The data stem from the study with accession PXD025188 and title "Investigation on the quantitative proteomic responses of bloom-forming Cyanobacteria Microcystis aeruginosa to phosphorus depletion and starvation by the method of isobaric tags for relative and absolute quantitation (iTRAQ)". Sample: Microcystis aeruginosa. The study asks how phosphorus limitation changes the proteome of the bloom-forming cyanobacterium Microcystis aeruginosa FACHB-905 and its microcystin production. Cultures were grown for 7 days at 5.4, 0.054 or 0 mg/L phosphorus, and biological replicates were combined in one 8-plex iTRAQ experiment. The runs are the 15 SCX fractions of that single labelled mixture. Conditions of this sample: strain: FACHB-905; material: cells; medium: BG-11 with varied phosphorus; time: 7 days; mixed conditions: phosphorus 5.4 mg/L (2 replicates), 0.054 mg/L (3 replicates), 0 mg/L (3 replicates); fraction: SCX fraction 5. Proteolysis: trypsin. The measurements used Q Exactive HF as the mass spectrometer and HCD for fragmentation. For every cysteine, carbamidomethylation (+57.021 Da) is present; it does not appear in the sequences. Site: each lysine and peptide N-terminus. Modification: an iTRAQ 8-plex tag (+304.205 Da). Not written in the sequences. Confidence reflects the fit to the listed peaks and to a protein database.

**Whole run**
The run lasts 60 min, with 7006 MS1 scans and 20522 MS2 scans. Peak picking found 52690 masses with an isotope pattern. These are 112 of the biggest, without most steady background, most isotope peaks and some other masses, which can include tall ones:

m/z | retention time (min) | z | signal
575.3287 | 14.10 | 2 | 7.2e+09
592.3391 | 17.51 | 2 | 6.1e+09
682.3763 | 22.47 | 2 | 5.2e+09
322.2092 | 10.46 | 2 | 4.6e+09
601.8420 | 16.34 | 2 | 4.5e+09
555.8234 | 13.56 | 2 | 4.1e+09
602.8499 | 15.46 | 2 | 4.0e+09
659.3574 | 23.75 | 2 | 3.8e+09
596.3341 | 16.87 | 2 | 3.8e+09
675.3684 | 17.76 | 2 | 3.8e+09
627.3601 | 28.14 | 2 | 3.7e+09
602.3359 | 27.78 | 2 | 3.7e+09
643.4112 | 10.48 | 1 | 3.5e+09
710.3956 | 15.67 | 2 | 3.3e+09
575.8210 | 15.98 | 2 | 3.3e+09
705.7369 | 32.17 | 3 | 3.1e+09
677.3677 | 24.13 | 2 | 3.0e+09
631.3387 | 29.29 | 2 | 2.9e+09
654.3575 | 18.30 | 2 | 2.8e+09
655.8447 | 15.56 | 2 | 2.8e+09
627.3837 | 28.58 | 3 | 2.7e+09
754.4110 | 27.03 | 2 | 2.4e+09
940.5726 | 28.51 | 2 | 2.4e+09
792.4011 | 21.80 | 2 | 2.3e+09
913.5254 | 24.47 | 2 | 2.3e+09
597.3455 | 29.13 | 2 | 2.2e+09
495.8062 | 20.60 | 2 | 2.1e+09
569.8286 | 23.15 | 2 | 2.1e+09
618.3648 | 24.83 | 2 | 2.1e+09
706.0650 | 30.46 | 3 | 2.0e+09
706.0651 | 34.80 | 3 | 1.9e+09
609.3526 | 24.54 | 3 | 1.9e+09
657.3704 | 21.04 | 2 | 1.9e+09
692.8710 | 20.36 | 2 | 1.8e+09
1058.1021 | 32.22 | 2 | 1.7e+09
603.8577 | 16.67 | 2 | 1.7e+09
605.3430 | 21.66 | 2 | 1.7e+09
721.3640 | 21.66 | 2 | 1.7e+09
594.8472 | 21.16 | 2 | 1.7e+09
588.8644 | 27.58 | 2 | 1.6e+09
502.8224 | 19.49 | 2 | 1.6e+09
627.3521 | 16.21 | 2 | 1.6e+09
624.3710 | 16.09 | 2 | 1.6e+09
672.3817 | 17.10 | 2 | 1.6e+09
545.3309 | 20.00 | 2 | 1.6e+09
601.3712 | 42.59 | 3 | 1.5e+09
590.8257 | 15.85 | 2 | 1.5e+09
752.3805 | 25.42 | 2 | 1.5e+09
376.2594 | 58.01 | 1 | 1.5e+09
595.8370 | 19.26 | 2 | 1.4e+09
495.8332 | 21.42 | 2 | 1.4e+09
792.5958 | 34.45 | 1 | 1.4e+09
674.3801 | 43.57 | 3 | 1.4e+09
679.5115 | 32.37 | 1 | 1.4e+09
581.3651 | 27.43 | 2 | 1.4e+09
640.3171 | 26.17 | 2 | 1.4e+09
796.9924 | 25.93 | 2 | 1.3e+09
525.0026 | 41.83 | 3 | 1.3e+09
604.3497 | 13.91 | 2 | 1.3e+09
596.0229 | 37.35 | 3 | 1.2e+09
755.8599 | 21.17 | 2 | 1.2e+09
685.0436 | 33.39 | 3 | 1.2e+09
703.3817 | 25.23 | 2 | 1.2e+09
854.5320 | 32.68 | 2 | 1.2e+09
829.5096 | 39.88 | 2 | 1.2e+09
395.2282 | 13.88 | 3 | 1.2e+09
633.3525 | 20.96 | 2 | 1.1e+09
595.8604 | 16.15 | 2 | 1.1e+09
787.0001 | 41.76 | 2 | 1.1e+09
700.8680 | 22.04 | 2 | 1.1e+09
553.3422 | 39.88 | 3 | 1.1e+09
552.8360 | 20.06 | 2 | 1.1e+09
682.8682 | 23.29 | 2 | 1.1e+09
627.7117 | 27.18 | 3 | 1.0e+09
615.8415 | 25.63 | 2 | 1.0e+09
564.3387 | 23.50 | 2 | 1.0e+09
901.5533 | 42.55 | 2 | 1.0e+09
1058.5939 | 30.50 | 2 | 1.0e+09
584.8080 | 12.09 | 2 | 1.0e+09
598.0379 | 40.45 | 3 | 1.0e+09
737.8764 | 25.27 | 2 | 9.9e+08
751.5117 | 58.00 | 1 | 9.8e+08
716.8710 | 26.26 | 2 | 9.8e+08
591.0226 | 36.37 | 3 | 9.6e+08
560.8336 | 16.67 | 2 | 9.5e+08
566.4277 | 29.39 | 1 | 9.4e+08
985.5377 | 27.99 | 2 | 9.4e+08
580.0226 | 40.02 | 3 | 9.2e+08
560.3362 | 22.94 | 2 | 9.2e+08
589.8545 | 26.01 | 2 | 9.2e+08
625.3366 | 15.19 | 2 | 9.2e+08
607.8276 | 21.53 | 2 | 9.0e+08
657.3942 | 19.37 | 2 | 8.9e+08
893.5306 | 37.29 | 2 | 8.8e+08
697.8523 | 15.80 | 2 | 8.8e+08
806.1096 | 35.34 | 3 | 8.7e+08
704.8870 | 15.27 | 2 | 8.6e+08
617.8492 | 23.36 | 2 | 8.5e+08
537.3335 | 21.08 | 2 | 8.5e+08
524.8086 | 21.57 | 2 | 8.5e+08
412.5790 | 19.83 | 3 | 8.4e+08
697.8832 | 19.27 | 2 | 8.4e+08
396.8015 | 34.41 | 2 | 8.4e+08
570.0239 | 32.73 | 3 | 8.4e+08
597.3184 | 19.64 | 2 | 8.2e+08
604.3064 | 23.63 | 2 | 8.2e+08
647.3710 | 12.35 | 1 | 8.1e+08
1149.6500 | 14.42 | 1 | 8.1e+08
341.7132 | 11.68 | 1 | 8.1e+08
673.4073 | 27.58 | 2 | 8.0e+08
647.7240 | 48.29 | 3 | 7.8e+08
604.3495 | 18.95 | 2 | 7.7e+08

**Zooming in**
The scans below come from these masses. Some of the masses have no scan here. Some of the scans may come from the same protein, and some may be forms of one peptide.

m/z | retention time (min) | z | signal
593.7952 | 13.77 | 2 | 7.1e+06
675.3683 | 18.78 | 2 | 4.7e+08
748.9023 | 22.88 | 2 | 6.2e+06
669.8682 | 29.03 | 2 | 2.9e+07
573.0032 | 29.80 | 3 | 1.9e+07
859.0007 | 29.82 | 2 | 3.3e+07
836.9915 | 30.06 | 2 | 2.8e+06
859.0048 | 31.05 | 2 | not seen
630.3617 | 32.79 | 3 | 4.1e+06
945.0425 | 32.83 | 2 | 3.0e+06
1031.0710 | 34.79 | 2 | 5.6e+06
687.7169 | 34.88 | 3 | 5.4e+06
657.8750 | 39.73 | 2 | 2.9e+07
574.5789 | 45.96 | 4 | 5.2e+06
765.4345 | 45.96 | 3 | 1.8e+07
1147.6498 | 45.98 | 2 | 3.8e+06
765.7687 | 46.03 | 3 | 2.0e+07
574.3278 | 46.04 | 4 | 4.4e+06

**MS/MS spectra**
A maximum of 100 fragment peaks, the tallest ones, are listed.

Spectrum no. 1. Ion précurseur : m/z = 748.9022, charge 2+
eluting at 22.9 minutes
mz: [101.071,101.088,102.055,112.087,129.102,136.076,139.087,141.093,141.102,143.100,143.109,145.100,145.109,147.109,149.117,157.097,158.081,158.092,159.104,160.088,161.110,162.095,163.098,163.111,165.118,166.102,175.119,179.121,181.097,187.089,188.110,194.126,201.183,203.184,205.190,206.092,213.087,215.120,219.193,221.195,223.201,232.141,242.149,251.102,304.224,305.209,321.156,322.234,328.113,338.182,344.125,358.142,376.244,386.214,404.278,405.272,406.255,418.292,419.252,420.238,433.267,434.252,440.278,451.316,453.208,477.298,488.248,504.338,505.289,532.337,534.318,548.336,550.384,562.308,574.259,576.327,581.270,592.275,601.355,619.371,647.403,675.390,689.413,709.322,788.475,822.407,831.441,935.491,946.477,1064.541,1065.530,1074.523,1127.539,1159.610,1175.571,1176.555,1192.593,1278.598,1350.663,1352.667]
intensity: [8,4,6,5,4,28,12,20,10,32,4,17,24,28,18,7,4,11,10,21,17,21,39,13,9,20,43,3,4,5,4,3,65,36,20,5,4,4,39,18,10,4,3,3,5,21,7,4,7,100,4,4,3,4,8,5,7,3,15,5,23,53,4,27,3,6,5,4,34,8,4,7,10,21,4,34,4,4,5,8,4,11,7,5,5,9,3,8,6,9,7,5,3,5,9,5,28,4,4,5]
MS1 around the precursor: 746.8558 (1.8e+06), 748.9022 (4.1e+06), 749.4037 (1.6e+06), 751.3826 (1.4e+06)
Peptide candidates:
- QEILQQDYR, probability 99%
From: Uncharacterized protein (MAE_54140, B0JGH0)
What each peak is:
338.182	y2
175.119	y1
136.076	imm(Y)
433.267	b1
562.308	b2
305.209	whole tag
675.390	b3
158.092	y1-NH3
1064.541	y8
822.407	y6
935.491	y7
101.071	imm(Q)
321.156	y2-NH3
102.055	imm(E)
1159.610	b7
405.272	a1
788.475	b4
112.087	imm(R-NH3)
709.322	y5
647.403	a3
534.318	a2
581.270	y4
453.208	y3

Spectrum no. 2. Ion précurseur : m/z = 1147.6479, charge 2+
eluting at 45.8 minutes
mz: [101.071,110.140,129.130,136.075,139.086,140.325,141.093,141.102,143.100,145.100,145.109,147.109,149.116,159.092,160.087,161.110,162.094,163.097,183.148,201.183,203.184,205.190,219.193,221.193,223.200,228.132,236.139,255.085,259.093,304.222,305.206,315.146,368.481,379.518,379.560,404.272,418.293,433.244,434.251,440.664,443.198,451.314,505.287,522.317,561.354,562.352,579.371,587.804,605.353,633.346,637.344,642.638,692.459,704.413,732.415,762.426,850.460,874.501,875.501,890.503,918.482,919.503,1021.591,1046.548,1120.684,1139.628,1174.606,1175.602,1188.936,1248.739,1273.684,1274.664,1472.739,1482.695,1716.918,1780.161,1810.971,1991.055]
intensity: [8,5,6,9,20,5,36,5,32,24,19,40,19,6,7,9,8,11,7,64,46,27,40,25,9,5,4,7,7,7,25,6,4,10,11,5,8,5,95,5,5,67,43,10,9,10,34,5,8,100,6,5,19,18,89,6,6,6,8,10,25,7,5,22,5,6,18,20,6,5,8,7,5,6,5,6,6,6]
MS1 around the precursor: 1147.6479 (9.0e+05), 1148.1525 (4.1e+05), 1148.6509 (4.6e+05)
Peptide candidates:
- EAQVWQQVESLIQK, probability 99%
From: Uncharacterized protein (MAE_54140, B0JGH0)
What each peak is:
633.346	b3
434.251	b1
732.415	b4
451.314	y1
505.287	b2
579.371	y2
918.482	b5
1046.548	b6
1175.602	b7 isotope
692.459	y3
1174.606	b7
890.503	a5
562.352	y2-NH3
101.071	imm(Q)
605.353	a3
1273.684	b8
159.092	imm(W)
443.198	int WQQ
1120.684	y7
228.132	int QV
1472.739	b10-NH3
1248.739	y8

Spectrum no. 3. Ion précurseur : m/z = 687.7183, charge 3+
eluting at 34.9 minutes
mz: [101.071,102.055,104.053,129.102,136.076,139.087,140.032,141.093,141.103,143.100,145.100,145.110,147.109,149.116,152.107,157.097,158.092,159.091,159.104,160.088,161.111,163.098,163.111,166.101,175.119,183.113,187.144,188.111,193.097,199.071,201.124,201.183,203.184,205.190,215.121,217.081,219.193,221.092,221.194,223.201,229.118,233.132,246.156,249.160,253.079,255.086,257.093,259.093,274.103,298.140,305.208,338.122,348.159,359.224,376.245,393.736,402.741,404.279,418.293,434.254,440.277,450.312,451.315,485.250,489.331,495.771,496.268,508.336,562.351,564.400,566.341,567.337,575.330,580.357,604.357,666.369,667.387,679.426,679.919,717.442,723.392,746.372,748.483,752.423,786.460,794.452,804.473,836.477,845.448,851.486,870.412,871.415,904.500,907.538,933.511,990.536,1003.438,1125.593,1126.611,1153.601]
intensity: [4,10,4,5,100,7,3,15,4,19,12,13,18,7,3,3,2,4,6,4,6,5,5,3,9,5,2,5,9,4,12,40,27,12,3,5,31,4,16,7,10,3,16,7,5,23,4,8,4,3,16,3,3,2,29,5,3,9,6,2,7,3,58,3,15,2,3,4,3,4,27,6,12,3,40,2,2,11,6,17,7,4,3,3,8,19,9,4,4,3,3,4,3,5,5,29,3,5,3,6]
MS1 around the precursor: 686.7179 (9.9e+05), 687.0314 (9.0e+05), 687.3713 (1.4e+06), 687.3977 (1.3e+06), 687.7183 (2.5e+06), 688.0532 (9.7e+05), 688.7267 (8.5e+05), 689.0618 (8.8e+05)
Peptide candidates:
- AIDLSEGYIDIDK with an M+1 precursor, probability 99%
From: Uncharacterized protein (MAE_54140, B0JGH0)
What each peak is:
136.076	imm(Y)
451.315	y1
604.357	b3
376.245	b1
990.536	b7
566.341	y2
794.452	y4
717.442	b4
305.208	whole tag
489.331	b2
679.426	y3
102.055	imm(E)
804.473	b5
786.460	b5-H2O
1153.601	b8
933.511	b6
907.538	y5
274.103	int SEG

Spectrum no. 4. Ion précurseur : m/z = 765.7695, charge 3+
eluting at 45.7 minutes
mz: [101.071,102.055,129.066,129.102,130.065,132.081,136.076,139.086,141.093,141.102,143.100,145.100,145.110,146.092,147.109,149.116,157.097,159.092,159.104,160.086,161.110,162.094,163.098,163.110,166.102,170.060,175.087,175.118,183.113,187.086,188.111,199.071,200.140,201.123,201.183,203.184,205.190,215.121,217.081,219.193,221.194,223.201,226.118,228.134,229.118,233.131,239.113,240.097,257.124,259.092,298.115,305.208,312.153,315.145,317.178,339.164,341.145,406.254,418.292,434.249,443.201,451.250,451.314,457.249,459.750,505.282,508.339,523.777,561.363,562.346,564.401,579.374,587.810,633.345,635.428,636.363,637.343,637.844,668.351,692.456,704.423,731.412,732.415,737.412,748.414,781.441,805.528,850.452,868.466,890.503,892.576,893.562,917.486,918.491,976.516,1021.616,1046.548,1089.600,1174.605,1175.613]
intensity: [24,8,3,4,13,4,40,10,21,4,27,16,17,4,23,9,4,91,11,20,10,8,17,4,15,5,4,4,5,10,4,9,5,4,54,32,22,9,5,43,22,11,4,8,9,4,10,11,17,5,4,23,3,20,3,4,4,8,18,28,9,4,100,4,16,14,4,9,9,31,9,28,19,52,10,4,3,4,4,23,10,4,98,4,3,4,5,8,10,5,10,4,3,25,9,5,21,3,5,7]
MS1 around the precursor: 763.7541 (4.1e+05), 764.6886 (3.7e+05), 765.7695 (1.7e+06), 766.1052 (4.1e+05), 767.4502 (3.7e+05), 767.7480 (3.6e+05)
Peptide candidates:
- EAQVWQQVESLIQK with an M+1 precursor, probability 99%
From: Uncharacterized protein (MAE_54140, B0JGH0)
What each peak is:
451.314	y1
732.415	b4
159.092	imm(W)
633.345	b3
562.346	y2-NH3
579.374	y2
434.249	b1
918.491	b5
101.071	imm(Q)
305.208	whole tag
692.456	y3
1046.548	b6
704.423	a4
892.576	y5
561.363	y2-H2O
443.201	int WQQ
102.055	imm(E)
406.254	a1
1175.613	b7 isotope
1021.616	y6
1174.605	b7

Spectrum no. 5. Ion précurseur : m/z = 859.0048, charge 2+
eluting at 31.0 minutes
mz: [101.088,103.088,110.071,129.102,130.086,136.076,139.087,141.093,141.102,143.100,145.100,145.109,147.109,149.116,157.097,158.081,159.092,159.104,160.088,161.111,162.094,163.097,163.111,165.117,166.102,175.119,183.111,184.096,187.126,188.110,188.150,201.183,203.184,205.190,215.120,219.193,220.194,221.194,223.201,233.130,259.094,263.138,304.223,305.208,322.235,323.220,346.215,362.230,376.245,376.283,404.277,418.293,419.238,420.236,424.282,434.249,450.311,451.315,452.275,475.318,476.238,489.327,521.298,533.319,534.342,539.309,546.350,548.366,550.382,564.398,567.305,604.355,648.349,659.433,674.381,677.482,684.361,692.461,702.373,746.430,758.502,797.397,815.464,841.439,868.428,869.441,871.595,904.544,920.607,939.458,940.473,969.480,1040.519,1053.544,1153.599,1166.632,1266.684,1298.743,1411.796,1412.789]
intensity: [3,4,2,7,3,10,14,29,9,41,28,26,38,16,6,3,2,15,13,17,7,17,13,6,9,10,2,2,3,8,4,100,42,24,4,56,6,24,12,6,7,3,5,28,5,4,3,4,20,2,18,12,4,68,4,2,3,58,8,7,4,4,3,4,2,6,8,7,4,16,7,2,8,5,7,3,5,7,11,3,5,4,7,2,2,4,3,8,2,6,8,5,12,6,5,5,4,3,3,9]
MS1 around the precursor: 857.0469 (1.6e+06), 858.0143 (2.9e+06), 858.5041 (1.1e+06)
Peptide candidates:
- DFTETAAILK, probability 99%
From: Plasma membrane protein (MAE_61940, B0JKG2)
What each peak is:
420.236	b1
451.315	y1
564.398	y2
1040.519	b7
567.305	b2
539.309	a2
1153.599	b8
969.480	b6
1266.684	b9
797.397	b4
677.482	y3
920.607	y6

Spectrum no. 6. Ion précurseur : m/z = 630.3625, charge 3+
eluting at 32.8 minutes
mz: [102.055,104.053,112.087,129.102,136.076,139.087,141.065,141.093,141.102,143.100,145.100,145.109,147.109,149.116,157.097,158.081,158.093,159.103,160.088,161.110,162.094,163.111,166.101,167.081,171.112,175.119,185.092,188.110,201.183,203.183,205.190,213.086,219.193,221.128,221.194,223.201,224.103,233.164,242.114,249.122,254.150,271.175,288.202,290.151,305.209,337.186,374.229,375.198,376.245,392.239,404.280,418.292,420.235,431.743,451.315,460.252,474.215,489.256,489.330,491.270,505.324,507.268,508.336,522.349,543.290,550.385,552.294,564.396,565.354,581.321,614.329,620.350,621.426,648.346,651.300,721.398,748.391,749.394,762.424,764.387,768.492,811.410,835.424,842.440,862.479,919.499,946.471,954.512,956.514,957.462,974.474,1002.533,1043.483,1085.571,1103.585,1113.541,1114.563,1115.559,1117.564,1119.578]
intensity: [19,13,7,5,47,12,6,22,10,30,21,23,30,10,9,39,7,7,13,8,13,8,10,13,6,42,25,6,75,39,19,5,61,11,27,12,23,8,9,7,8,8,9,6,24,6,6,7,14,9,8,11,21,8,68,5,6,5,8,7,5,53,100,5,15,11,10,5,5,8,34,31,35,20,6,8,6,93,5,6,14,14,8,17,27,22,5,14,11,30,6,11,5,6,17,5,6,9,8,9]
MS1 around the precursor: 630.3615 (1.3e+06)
Peptide candidates:
- SDIELGTTFLGK, probability 99%
From: Isopentenyl-diphosphate delta-isomerase (fni, B0JHR7)
What each peak is:
508.336	y2
749.394	b4
451.315	y1
507.268	b2
621.426	y3
620.350	b3
862.479	b5
305.209	whole tag
919.499	b6
102.055	imm(E)
1103.585	b8-H2O
768.492	y4
1002.533	b7-H2O
392.239	b1
721.398	a4
489.256	b2-H2O

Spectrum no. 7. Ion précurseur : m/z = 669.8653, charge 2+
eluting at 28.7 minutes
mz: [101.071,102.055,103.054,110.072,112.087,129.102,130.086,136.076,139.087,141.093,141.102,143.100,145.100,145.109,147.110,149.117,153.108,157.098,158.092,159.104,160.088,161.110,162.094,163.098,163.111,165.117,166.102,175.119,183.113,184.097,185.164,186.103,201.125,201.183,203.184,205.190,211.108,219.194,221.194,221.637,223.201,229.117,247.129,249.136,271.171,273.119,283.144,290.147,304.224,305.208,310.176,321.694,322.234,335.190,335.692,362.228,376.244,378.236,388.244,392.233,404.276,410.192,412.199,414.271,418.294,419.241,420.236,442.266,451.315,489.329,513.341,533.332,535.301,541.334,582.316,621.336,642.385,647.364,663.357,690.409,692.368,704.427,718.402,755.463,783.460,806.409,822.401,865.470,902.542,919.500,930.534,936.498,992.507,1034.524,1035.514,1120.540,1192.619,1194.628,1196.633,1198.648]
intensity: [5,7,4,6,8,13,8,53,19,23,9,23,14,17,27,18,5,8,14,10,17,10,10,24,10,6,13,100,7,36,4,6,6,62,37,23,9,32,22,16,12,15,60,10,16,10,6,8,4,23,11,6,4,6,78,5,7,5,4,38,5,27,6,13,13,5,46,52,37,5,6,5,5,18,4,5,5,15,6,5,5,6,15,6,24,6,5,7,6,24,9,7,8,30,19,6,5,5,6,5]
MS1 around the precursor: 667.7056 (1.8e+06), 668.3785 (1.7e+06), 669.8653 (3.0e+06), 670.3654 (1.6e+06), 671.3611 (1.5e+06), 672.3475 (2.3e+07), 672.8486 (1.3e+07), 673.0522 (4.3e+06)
Peptide candidates:
- DLNAFALDR, probability 99%
From: Inorganic pyrophosphatase (ppa, B0JUS6)
What each peak is:
175.119	y1
420.236	b1
919.500	y8
718.402	b4
647.364	b3
158.092	y1-NH3
273.119	y2-NH3
112.087	imm(R-NH3)
290.147	y2
936.498	b6
865.470	b5
806.409	y7
690.409	a4
692.368	y6
533.332	b2
621.336	y5

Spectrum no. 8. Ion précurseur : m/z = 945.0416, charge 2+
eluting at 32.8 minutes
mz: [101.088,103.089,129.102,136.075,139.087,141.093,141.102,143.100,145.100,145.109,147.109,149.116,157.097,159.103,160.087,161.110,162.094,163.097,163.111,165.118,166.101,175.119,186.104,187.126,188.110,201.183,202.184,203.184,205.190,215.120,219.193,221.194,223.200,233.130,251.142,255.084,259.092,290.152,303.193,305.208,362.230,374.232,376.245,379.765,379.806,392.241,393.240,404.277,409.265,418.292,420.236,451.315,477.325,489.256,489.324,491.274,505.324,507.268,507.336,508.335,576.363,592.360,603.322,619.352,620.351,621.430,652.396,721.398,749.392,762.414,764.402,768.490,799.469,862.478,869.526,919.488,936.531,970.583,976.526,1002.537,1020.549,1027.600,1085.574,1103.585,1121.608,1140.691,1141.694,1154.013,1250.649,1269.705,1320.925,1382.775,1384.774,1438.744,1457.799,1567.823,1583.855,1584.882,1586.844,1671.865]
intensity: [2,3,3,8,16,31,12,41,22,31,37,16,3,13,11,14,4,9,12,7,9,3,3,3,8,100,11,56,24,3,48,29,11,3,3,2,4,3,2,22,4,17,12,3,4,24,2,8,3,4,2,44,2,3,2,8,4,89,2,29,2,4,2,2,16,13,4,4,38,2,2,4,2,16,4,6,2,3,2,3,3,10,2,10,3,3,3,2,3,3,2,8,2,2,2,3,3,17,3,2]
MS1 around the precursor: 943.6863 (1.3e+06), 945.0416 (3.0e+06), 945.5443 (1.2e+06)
The same neutral mass as scan 6, at another charge and at about the same time. The peaks in common include that scan's b2, b3, b4, b5, b6, y1, y2 and y4.
Peptide candidates:
- SDIELGTTFLGK, probability 99%
From: Isopentenyl-diphosphate delta-isomerase (fni, B0JHR7)
What each peak is:
507.268	b2
451.315	y1
749.392	b4
508.335	y2
392.241	b1
305.208	whole tag
620.351	b3
862.478	b5
1027.600	y7
1103.585	b8-H2O
919.488	b6
721.398	a4
592.360	a3
768.490	y4
869.526	y5
970.583	y6
1020.549	b7
1121.608	b8
1141.694	y8 isotope
489.256	b2-H2O
1002.537	b7-H2O
1140.691	y8
1250.649	b9-H2O
1438.744	b11
936.531	prec-NH3++

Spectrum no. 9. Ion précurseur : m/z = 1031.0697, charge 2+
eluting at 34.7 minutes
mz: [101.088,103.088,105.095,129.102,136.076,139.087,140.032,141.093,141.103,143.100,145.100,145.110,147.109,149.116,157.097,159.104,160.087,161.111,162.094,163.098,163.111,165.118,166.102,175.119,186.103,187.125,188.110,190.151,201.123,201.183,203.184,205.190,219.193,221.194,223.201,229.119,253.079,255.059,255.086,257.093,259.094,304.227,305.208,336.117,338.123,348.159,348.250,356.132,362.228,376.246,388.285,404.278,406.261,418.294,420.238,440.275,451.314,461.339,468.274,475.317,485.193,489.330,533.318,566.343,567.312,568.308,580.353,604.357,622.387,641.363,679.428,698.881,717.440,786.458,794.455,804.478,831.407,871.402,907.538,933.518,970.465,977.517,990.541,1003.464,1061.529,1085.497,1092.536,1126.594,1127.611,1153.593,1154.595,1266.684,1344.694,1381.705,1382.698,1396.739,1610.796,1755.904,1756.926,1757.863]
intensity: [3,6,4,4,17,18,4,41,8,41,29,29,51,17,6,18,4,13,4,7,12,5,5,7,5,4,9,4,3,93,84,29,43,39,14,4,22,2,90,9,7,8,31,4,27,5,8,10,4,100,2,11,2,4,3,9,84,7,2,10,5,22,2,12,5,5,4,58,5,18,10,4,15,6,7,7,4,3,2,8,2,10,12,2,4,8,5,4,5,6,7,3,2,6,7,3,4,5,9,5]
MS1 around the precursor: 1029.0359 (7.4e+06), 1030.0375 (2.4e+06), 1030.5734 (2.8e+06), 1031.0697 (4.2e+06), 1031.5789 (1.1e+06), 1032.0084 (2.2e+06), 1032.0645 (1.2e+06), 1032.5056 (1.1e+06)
Peptide candidates:
- AIDLSEGYIDIDK with an M+1 precursor, probability 99%
From: Uncharacterized protein (MAE_54140, B0JGH0)
What each peak is:
376.246	b1
451.314	y1
604.357	b3
489.330	b2
136.076	imm(Y)
717.440	b4
566.343	y2
990.541	b7
679.428	y3
348.250	a1
933.518	b6
794.455	y4
1154.595	b8 isotope
804.478	b5
1382.698	b10 isotope
461.339	a2
1153.593	b8
1381.705	b10
786.458	b5-H2O
1127.611	y7
1266.684	b9
907.538	y5

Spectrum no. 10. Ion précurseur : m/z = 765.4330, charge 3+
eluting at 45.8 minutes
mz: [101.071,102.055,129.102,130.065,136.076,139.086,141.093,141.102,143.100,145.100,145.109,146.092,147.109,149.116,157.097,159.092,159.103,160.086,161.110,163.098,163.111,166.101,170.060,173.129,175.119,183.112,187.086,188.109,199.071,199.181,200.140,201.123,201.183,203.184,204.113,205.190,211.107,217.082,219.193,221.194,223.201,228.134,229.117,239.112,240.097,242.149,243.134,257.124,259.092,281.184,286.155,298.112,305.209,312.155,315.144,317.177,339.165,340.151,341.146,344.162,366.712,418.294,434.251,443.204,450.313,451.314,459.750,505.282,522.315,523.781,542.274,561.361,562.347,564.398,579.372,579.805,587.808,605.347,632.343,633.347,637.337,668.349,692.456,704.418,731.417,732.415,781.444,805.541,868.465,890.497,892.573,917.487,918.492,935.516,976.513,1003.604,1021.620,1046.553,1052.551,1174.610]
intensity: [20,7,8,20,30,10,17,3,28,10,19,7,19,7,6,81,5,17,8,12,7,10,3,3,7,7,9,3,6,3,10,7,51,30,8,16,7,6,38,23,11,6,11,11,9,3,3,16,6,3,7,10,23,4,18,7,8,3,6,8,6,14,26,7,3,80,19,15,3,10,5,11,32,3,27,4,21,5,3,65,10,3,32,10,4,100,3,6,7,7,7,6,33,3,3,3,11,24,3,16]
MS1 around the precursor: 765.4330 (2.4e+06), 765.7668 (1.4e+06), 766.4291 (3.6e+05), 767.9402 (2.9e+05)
Same neutral mass as scan 2, at another charge and at about the same time. Recurring here: scan 2's b3, b4, b5, b6, b7, y1, y2 and y3.
Peptide candidates:
- EAQVWQQVESLIQK, probability 99%
From: Uncharacterized protein (MAE_54140, B0JGH0)
What each peak is:
732.415	b4
159.092	imm(W)
451.314	y1
633.347	b3
918.492	b5
692.456	y3
562.347	y2-NH3
579.372	y2
434.251	b1
1046.553	b6
305.209	whole tag
101.071	imm(Q)
1174.610	b7
505.282	b2
1021.620	y6
561.361	y2-H2O
704.418	a4
890.497	a5
892.573	y5
443.204	int WQQ
102.055	imm(E)
805.541	y4
605.347	a3
1003.604	y6-H2O

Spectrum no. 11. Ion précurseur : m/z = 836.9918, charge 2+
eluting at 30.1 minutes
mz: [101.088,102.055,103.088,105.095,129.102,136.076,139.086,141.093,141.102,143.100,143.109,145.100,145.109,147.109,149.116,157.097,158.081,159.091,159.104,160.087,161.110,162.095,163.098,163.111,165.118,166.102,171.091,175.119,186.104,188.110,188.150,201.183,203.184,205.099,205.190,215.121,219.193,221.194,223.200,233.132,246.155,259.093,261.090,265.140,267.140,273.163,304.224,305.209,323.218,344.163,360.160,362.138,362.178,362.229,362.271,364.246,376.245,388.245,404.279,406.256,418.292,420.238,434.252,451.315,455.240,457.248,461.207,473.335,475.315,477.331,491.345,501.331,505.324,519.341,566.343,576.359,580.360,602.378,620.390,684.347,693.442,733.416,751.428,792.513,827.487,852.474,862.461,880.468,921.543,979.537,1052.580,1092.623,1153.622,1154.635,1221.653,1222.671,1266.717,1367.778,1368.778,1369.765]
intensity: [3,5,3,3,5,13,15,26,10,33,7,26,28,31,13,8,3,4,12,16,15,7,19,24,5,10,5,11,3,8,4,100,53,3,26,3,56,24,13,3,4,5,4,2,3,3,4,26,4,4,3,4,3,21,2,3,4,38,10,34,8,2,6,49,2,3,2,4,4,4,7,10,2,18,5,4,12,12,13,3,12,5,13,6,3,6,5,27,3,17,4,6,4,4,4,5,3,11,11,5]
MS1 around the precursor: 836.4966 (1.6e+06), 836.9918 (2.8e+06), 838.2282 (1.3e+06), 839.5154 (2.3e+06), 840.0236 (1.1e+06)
Peptide candidates:
- TITMEVLEK with an M+1 precursor, probability 99%
From: Orc1-like AAA ATPase domain-containing protein (MAE_46110, B0JUI5)
What each peak is:
451.315	y1
388.245	y4-NH3++
406.256	b1
880.468	b5
305.209	whole tag
519.341	b2
979.537	b6
751.428	b4
620.390	b3
580.360	y2
693.442	y3
602.378	b3-H2O
501.331	b2-H2O
491.345	a2
792.513	y4
1092.623	b7
852.474	a5
102.055	imm(E)
862.461	b5-H2O
733.416	b4-H2O
1221.653	b8
1154.635	y7 isotope
1153.622	y7
1052.580	y6
362.138	int TME
1266.717	y8
921.543	y5
827.487	prec-H2O++

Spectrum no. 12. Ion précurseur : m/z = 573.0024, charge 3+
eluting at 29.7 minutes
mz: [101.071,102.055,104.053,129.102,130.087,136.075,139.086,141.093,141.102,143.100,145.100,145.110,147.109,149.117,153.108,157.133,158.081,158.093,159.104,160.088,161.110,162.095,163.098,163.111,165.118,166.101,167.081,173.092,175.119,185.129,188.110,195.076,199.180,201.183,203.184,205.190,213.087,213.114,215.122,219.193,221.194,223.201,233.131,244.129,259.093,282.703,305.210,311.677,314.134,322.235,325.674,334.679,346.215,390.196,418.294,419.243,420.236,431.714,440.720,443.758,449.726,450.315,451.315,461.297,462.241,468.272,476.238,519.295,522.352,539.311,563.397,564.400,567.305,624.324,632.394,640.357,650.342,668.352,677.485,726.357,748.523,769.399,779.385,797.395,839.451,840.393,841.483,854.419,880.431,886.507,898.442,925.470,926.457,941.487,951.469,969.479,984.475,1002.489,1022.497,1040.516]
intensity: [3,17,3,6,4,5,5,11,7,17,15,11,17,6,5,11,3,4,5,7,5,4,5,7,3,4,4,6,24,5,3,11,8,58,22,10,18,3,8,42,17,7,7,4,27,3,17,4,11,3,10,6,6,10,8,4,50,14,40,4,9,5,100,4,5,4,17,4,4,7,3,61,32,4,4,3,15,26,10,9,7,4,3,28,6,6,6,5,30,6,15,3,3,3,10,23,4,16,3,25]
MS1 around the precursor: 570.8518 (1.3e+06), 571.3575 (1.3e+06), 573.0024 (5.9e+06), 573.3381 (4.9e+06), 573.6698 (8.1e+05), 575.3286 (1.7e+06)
The same neutral mass as scan 5, at another charge. Recurring here: that scan's b1, b2, b4, b6, b7, y1, y2 and y3.
Peptide candidates:
- DFTETAAILK, probability 99%
From: Plasma membrane protein (MAE_61940, B0JKG2)
What each peak is:
451.315	y1
564.400	y2
420.236	b1
567.305	b2
880.431	b5-H2O
797.395	b4
668.352	b3
1040.516	b7
969.479	b6
305.210	whole tag
102.055	imm(E)
650.342	b3-H2O
898.442	b5
677.485	y3
951.469	b6-H2O
539.311	a2
748.523	y4
244.129	int TAA
769.399	a4
941.487	a6
282.703	y2++
640.357	a3
1022.497	b7-H2O
779.385	b4-H2O

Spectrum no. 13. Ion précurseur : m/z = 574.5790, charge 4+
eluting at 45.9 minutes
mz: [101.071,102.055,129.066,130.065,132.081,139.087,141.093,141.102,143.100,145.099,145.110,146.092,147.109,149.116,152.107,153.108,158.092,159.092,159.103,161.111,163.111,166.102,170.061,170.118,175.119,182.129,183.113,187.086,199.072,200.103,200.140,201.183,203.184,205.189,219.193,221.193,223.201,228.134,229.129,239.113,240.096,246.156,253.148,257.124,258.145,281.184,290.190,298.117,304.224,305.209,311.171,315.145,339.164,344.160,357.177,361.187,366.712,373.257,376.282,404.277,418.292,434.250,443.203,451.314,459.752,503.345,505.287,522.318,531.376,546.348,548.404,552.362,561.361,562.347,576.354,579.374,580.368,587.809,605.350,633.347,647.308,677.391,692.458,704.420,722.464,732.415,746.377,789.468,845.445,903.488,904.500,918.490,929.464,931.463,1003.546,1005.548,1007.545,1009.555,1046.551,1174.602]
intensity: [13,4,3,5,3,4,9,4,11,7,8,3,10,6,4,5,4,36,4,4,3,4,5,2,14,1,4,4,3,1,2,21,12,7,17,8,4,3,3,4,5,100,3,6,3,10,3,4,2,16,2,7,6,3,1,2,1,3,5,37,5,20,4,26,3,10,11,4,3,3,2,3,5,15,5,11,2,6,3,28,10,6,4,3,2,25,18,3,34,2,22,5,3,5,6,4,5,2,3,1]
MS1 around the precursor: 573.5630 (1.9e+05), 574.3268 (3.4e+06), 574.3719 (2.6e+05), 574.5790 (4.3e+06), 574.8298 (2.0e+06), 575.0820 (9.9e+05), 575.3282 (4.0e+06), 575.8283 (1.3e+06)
Peptide candidates:
- EAQVWQQVESLIQK with an M+1 precursor, probability 99%
From: Uncharacterized protein (MAE_54140, B0JGH0)
What each peak is:
159.092	imm(W)
633.347	b3
451.314	y1
732.415	b4
434.250	b1
305.209	whole tag
562.347	y2-NH3
101.071	imm(Q)
505.287	b2
579.374	y2
339.164	int QVE-H2O
918.490	b5
561.361	y2-H2O
692.458	y3
102.055	imm(E)
443.203	int WQQ
605.350	a3
704.420	a4
1046.551	b6
290.190	y2++
1174.602	b7
357.177	int QVE

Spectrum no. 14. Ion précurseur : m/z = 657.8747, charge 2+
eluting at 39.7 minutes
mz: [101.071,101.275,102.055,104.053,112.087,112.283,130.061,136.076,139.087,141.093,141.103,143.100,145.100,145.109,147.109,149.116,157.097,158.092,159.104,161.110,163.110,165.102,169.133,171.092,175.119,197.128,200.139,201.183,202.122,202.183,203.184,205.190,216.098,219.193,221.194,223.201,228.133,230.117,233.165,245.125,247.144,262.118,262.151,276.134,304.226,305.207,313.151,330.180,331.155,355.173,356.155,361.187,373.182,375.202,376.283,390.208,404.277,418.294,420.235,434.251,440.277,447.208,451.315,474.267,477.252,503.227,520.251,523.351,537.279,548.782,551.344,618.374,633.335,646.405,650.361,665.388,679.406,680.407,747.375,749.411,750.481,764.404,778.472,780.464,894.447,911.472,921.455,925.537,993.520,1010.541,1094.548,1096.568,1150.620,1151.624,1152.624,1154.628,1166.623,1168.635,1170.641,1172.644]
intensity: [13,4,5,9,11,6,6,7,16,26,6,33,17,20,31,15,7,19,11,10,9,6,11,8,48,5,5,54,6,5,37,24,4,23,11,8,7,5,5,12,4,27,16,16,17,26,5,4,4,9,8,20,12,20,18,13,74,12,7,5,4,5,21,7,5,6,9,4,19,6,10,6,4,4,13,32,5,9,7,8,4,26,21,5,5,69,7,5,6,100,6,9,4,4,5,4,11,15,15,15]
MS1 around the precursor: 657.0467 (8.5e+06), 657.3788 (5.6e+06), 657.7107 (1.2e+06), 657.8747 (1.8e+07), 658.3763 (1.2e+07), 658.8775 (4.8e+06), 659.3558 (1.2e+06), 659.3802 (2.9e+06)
Peptide candidates:
- VFNLFQSR, probability 99%
From: Orc1-like AAA ATPase domain-containing protein (MAE_46110, B0JUI5)
What each peak is:
404.277	b1
911.472	y7
175.119	y1
665.388	b3
764.404	y6
778.472	b4
375.202	int FNL
537.279	y4
158.092	y1-NH3
376.283	a1
262.151	y2
101.071	imm(Q)
390.208	y3
650.361	y5
373.182	y3-NH3
245.125	y2-NH3
112.087	imm(R-NH3)
551.344	b2
520.251	y4-NH3
747.375	y6-NH3
894.447	y7-NH3
925.537	b5
523.351	a2
750.481	a4
633.335	y5-NH3

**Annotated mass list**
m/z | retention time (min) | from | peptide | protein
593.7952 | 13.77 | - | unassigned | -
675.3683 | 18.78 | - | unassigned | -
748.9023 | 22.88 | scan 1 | QEILQQDYR | Uncharacterized protein (B0JGH0)
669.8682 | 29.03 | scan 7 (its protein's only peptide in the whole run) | DLNAFALDR | ppa (rests on one peptide)
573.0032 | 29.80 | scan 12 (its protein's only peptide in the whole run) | DFTETAAILK | Plasma membrane protein (B0JKG2) (rests on one peptide)
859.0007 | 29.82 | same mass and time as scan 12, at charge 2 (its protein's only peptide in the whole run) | DFTETAAILK | Plasma membrane protein (B0JKG2) (rests on one peptide)
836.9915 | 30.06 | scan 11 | TITMEVLEK with an M+1 precursor | Orc1-like AAA ATPase domain-containing protein (B0JUI5)
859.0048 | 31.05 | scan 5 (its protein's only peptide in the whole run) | DFTETAAILK | Plasma membrane protein (B0JKG2) (rests on one peptide)
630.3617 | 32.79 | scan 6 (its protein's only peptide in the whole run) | SDIELGTTFLGK | fni (rests on one peptide)
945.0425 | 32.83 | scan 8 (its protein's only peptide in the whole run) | SDIELGTTFLGK | fni (rests on one peptide)
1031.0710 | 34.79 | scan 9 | AIDLSEGYIDIDK with an M+1 precursor | Uncharacterized protein (B0JGH0)
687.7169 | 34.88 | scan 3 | AIDLSEGYIDIDK with an M+1 precursor | Uncharacterized protein (B0JGH0)
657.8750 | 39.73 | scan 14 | VFNLFQSR | Orc1-like AAA ATPase domain-containing protein (B0JUI5)
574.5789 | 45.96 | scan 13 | EAQVWQQVESLIQK with an M+1 precursor | Uncharacterized protein (B0JGH0)
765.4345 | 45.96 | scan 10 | EAQVWQQVESLIQK | Uncharacterized protein (B0JGH0)
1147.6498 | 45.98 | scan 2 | EAQVWQQVESLIQK | Uncharacterized protein (B0JGH0)
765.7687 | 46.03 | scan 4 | EAQVWQQVESLIQK with an M+1 precursor | Uncharacterized protein (B0JGH0)
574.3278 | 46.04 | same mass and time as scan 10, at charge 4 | EAQVWQQVESLIQK | Uncharacterized protein (B0JGH0)

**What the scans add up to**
- Scans 1, 2, 3, 4, 9, 10 and 13: 3 peptides of Uncharacterized protein (MAE_54140, B0JGH0). These scans cover residues 135-143, 152-164 and 302-315 of its 374 residues.
- Scans 11 and 14: 2 peptides of Orc1-like AAA ATPase domain-containing protein (MAE_46110, B0JUI5). These scans cover residues 51-58 and 319-327 of its 413 residues.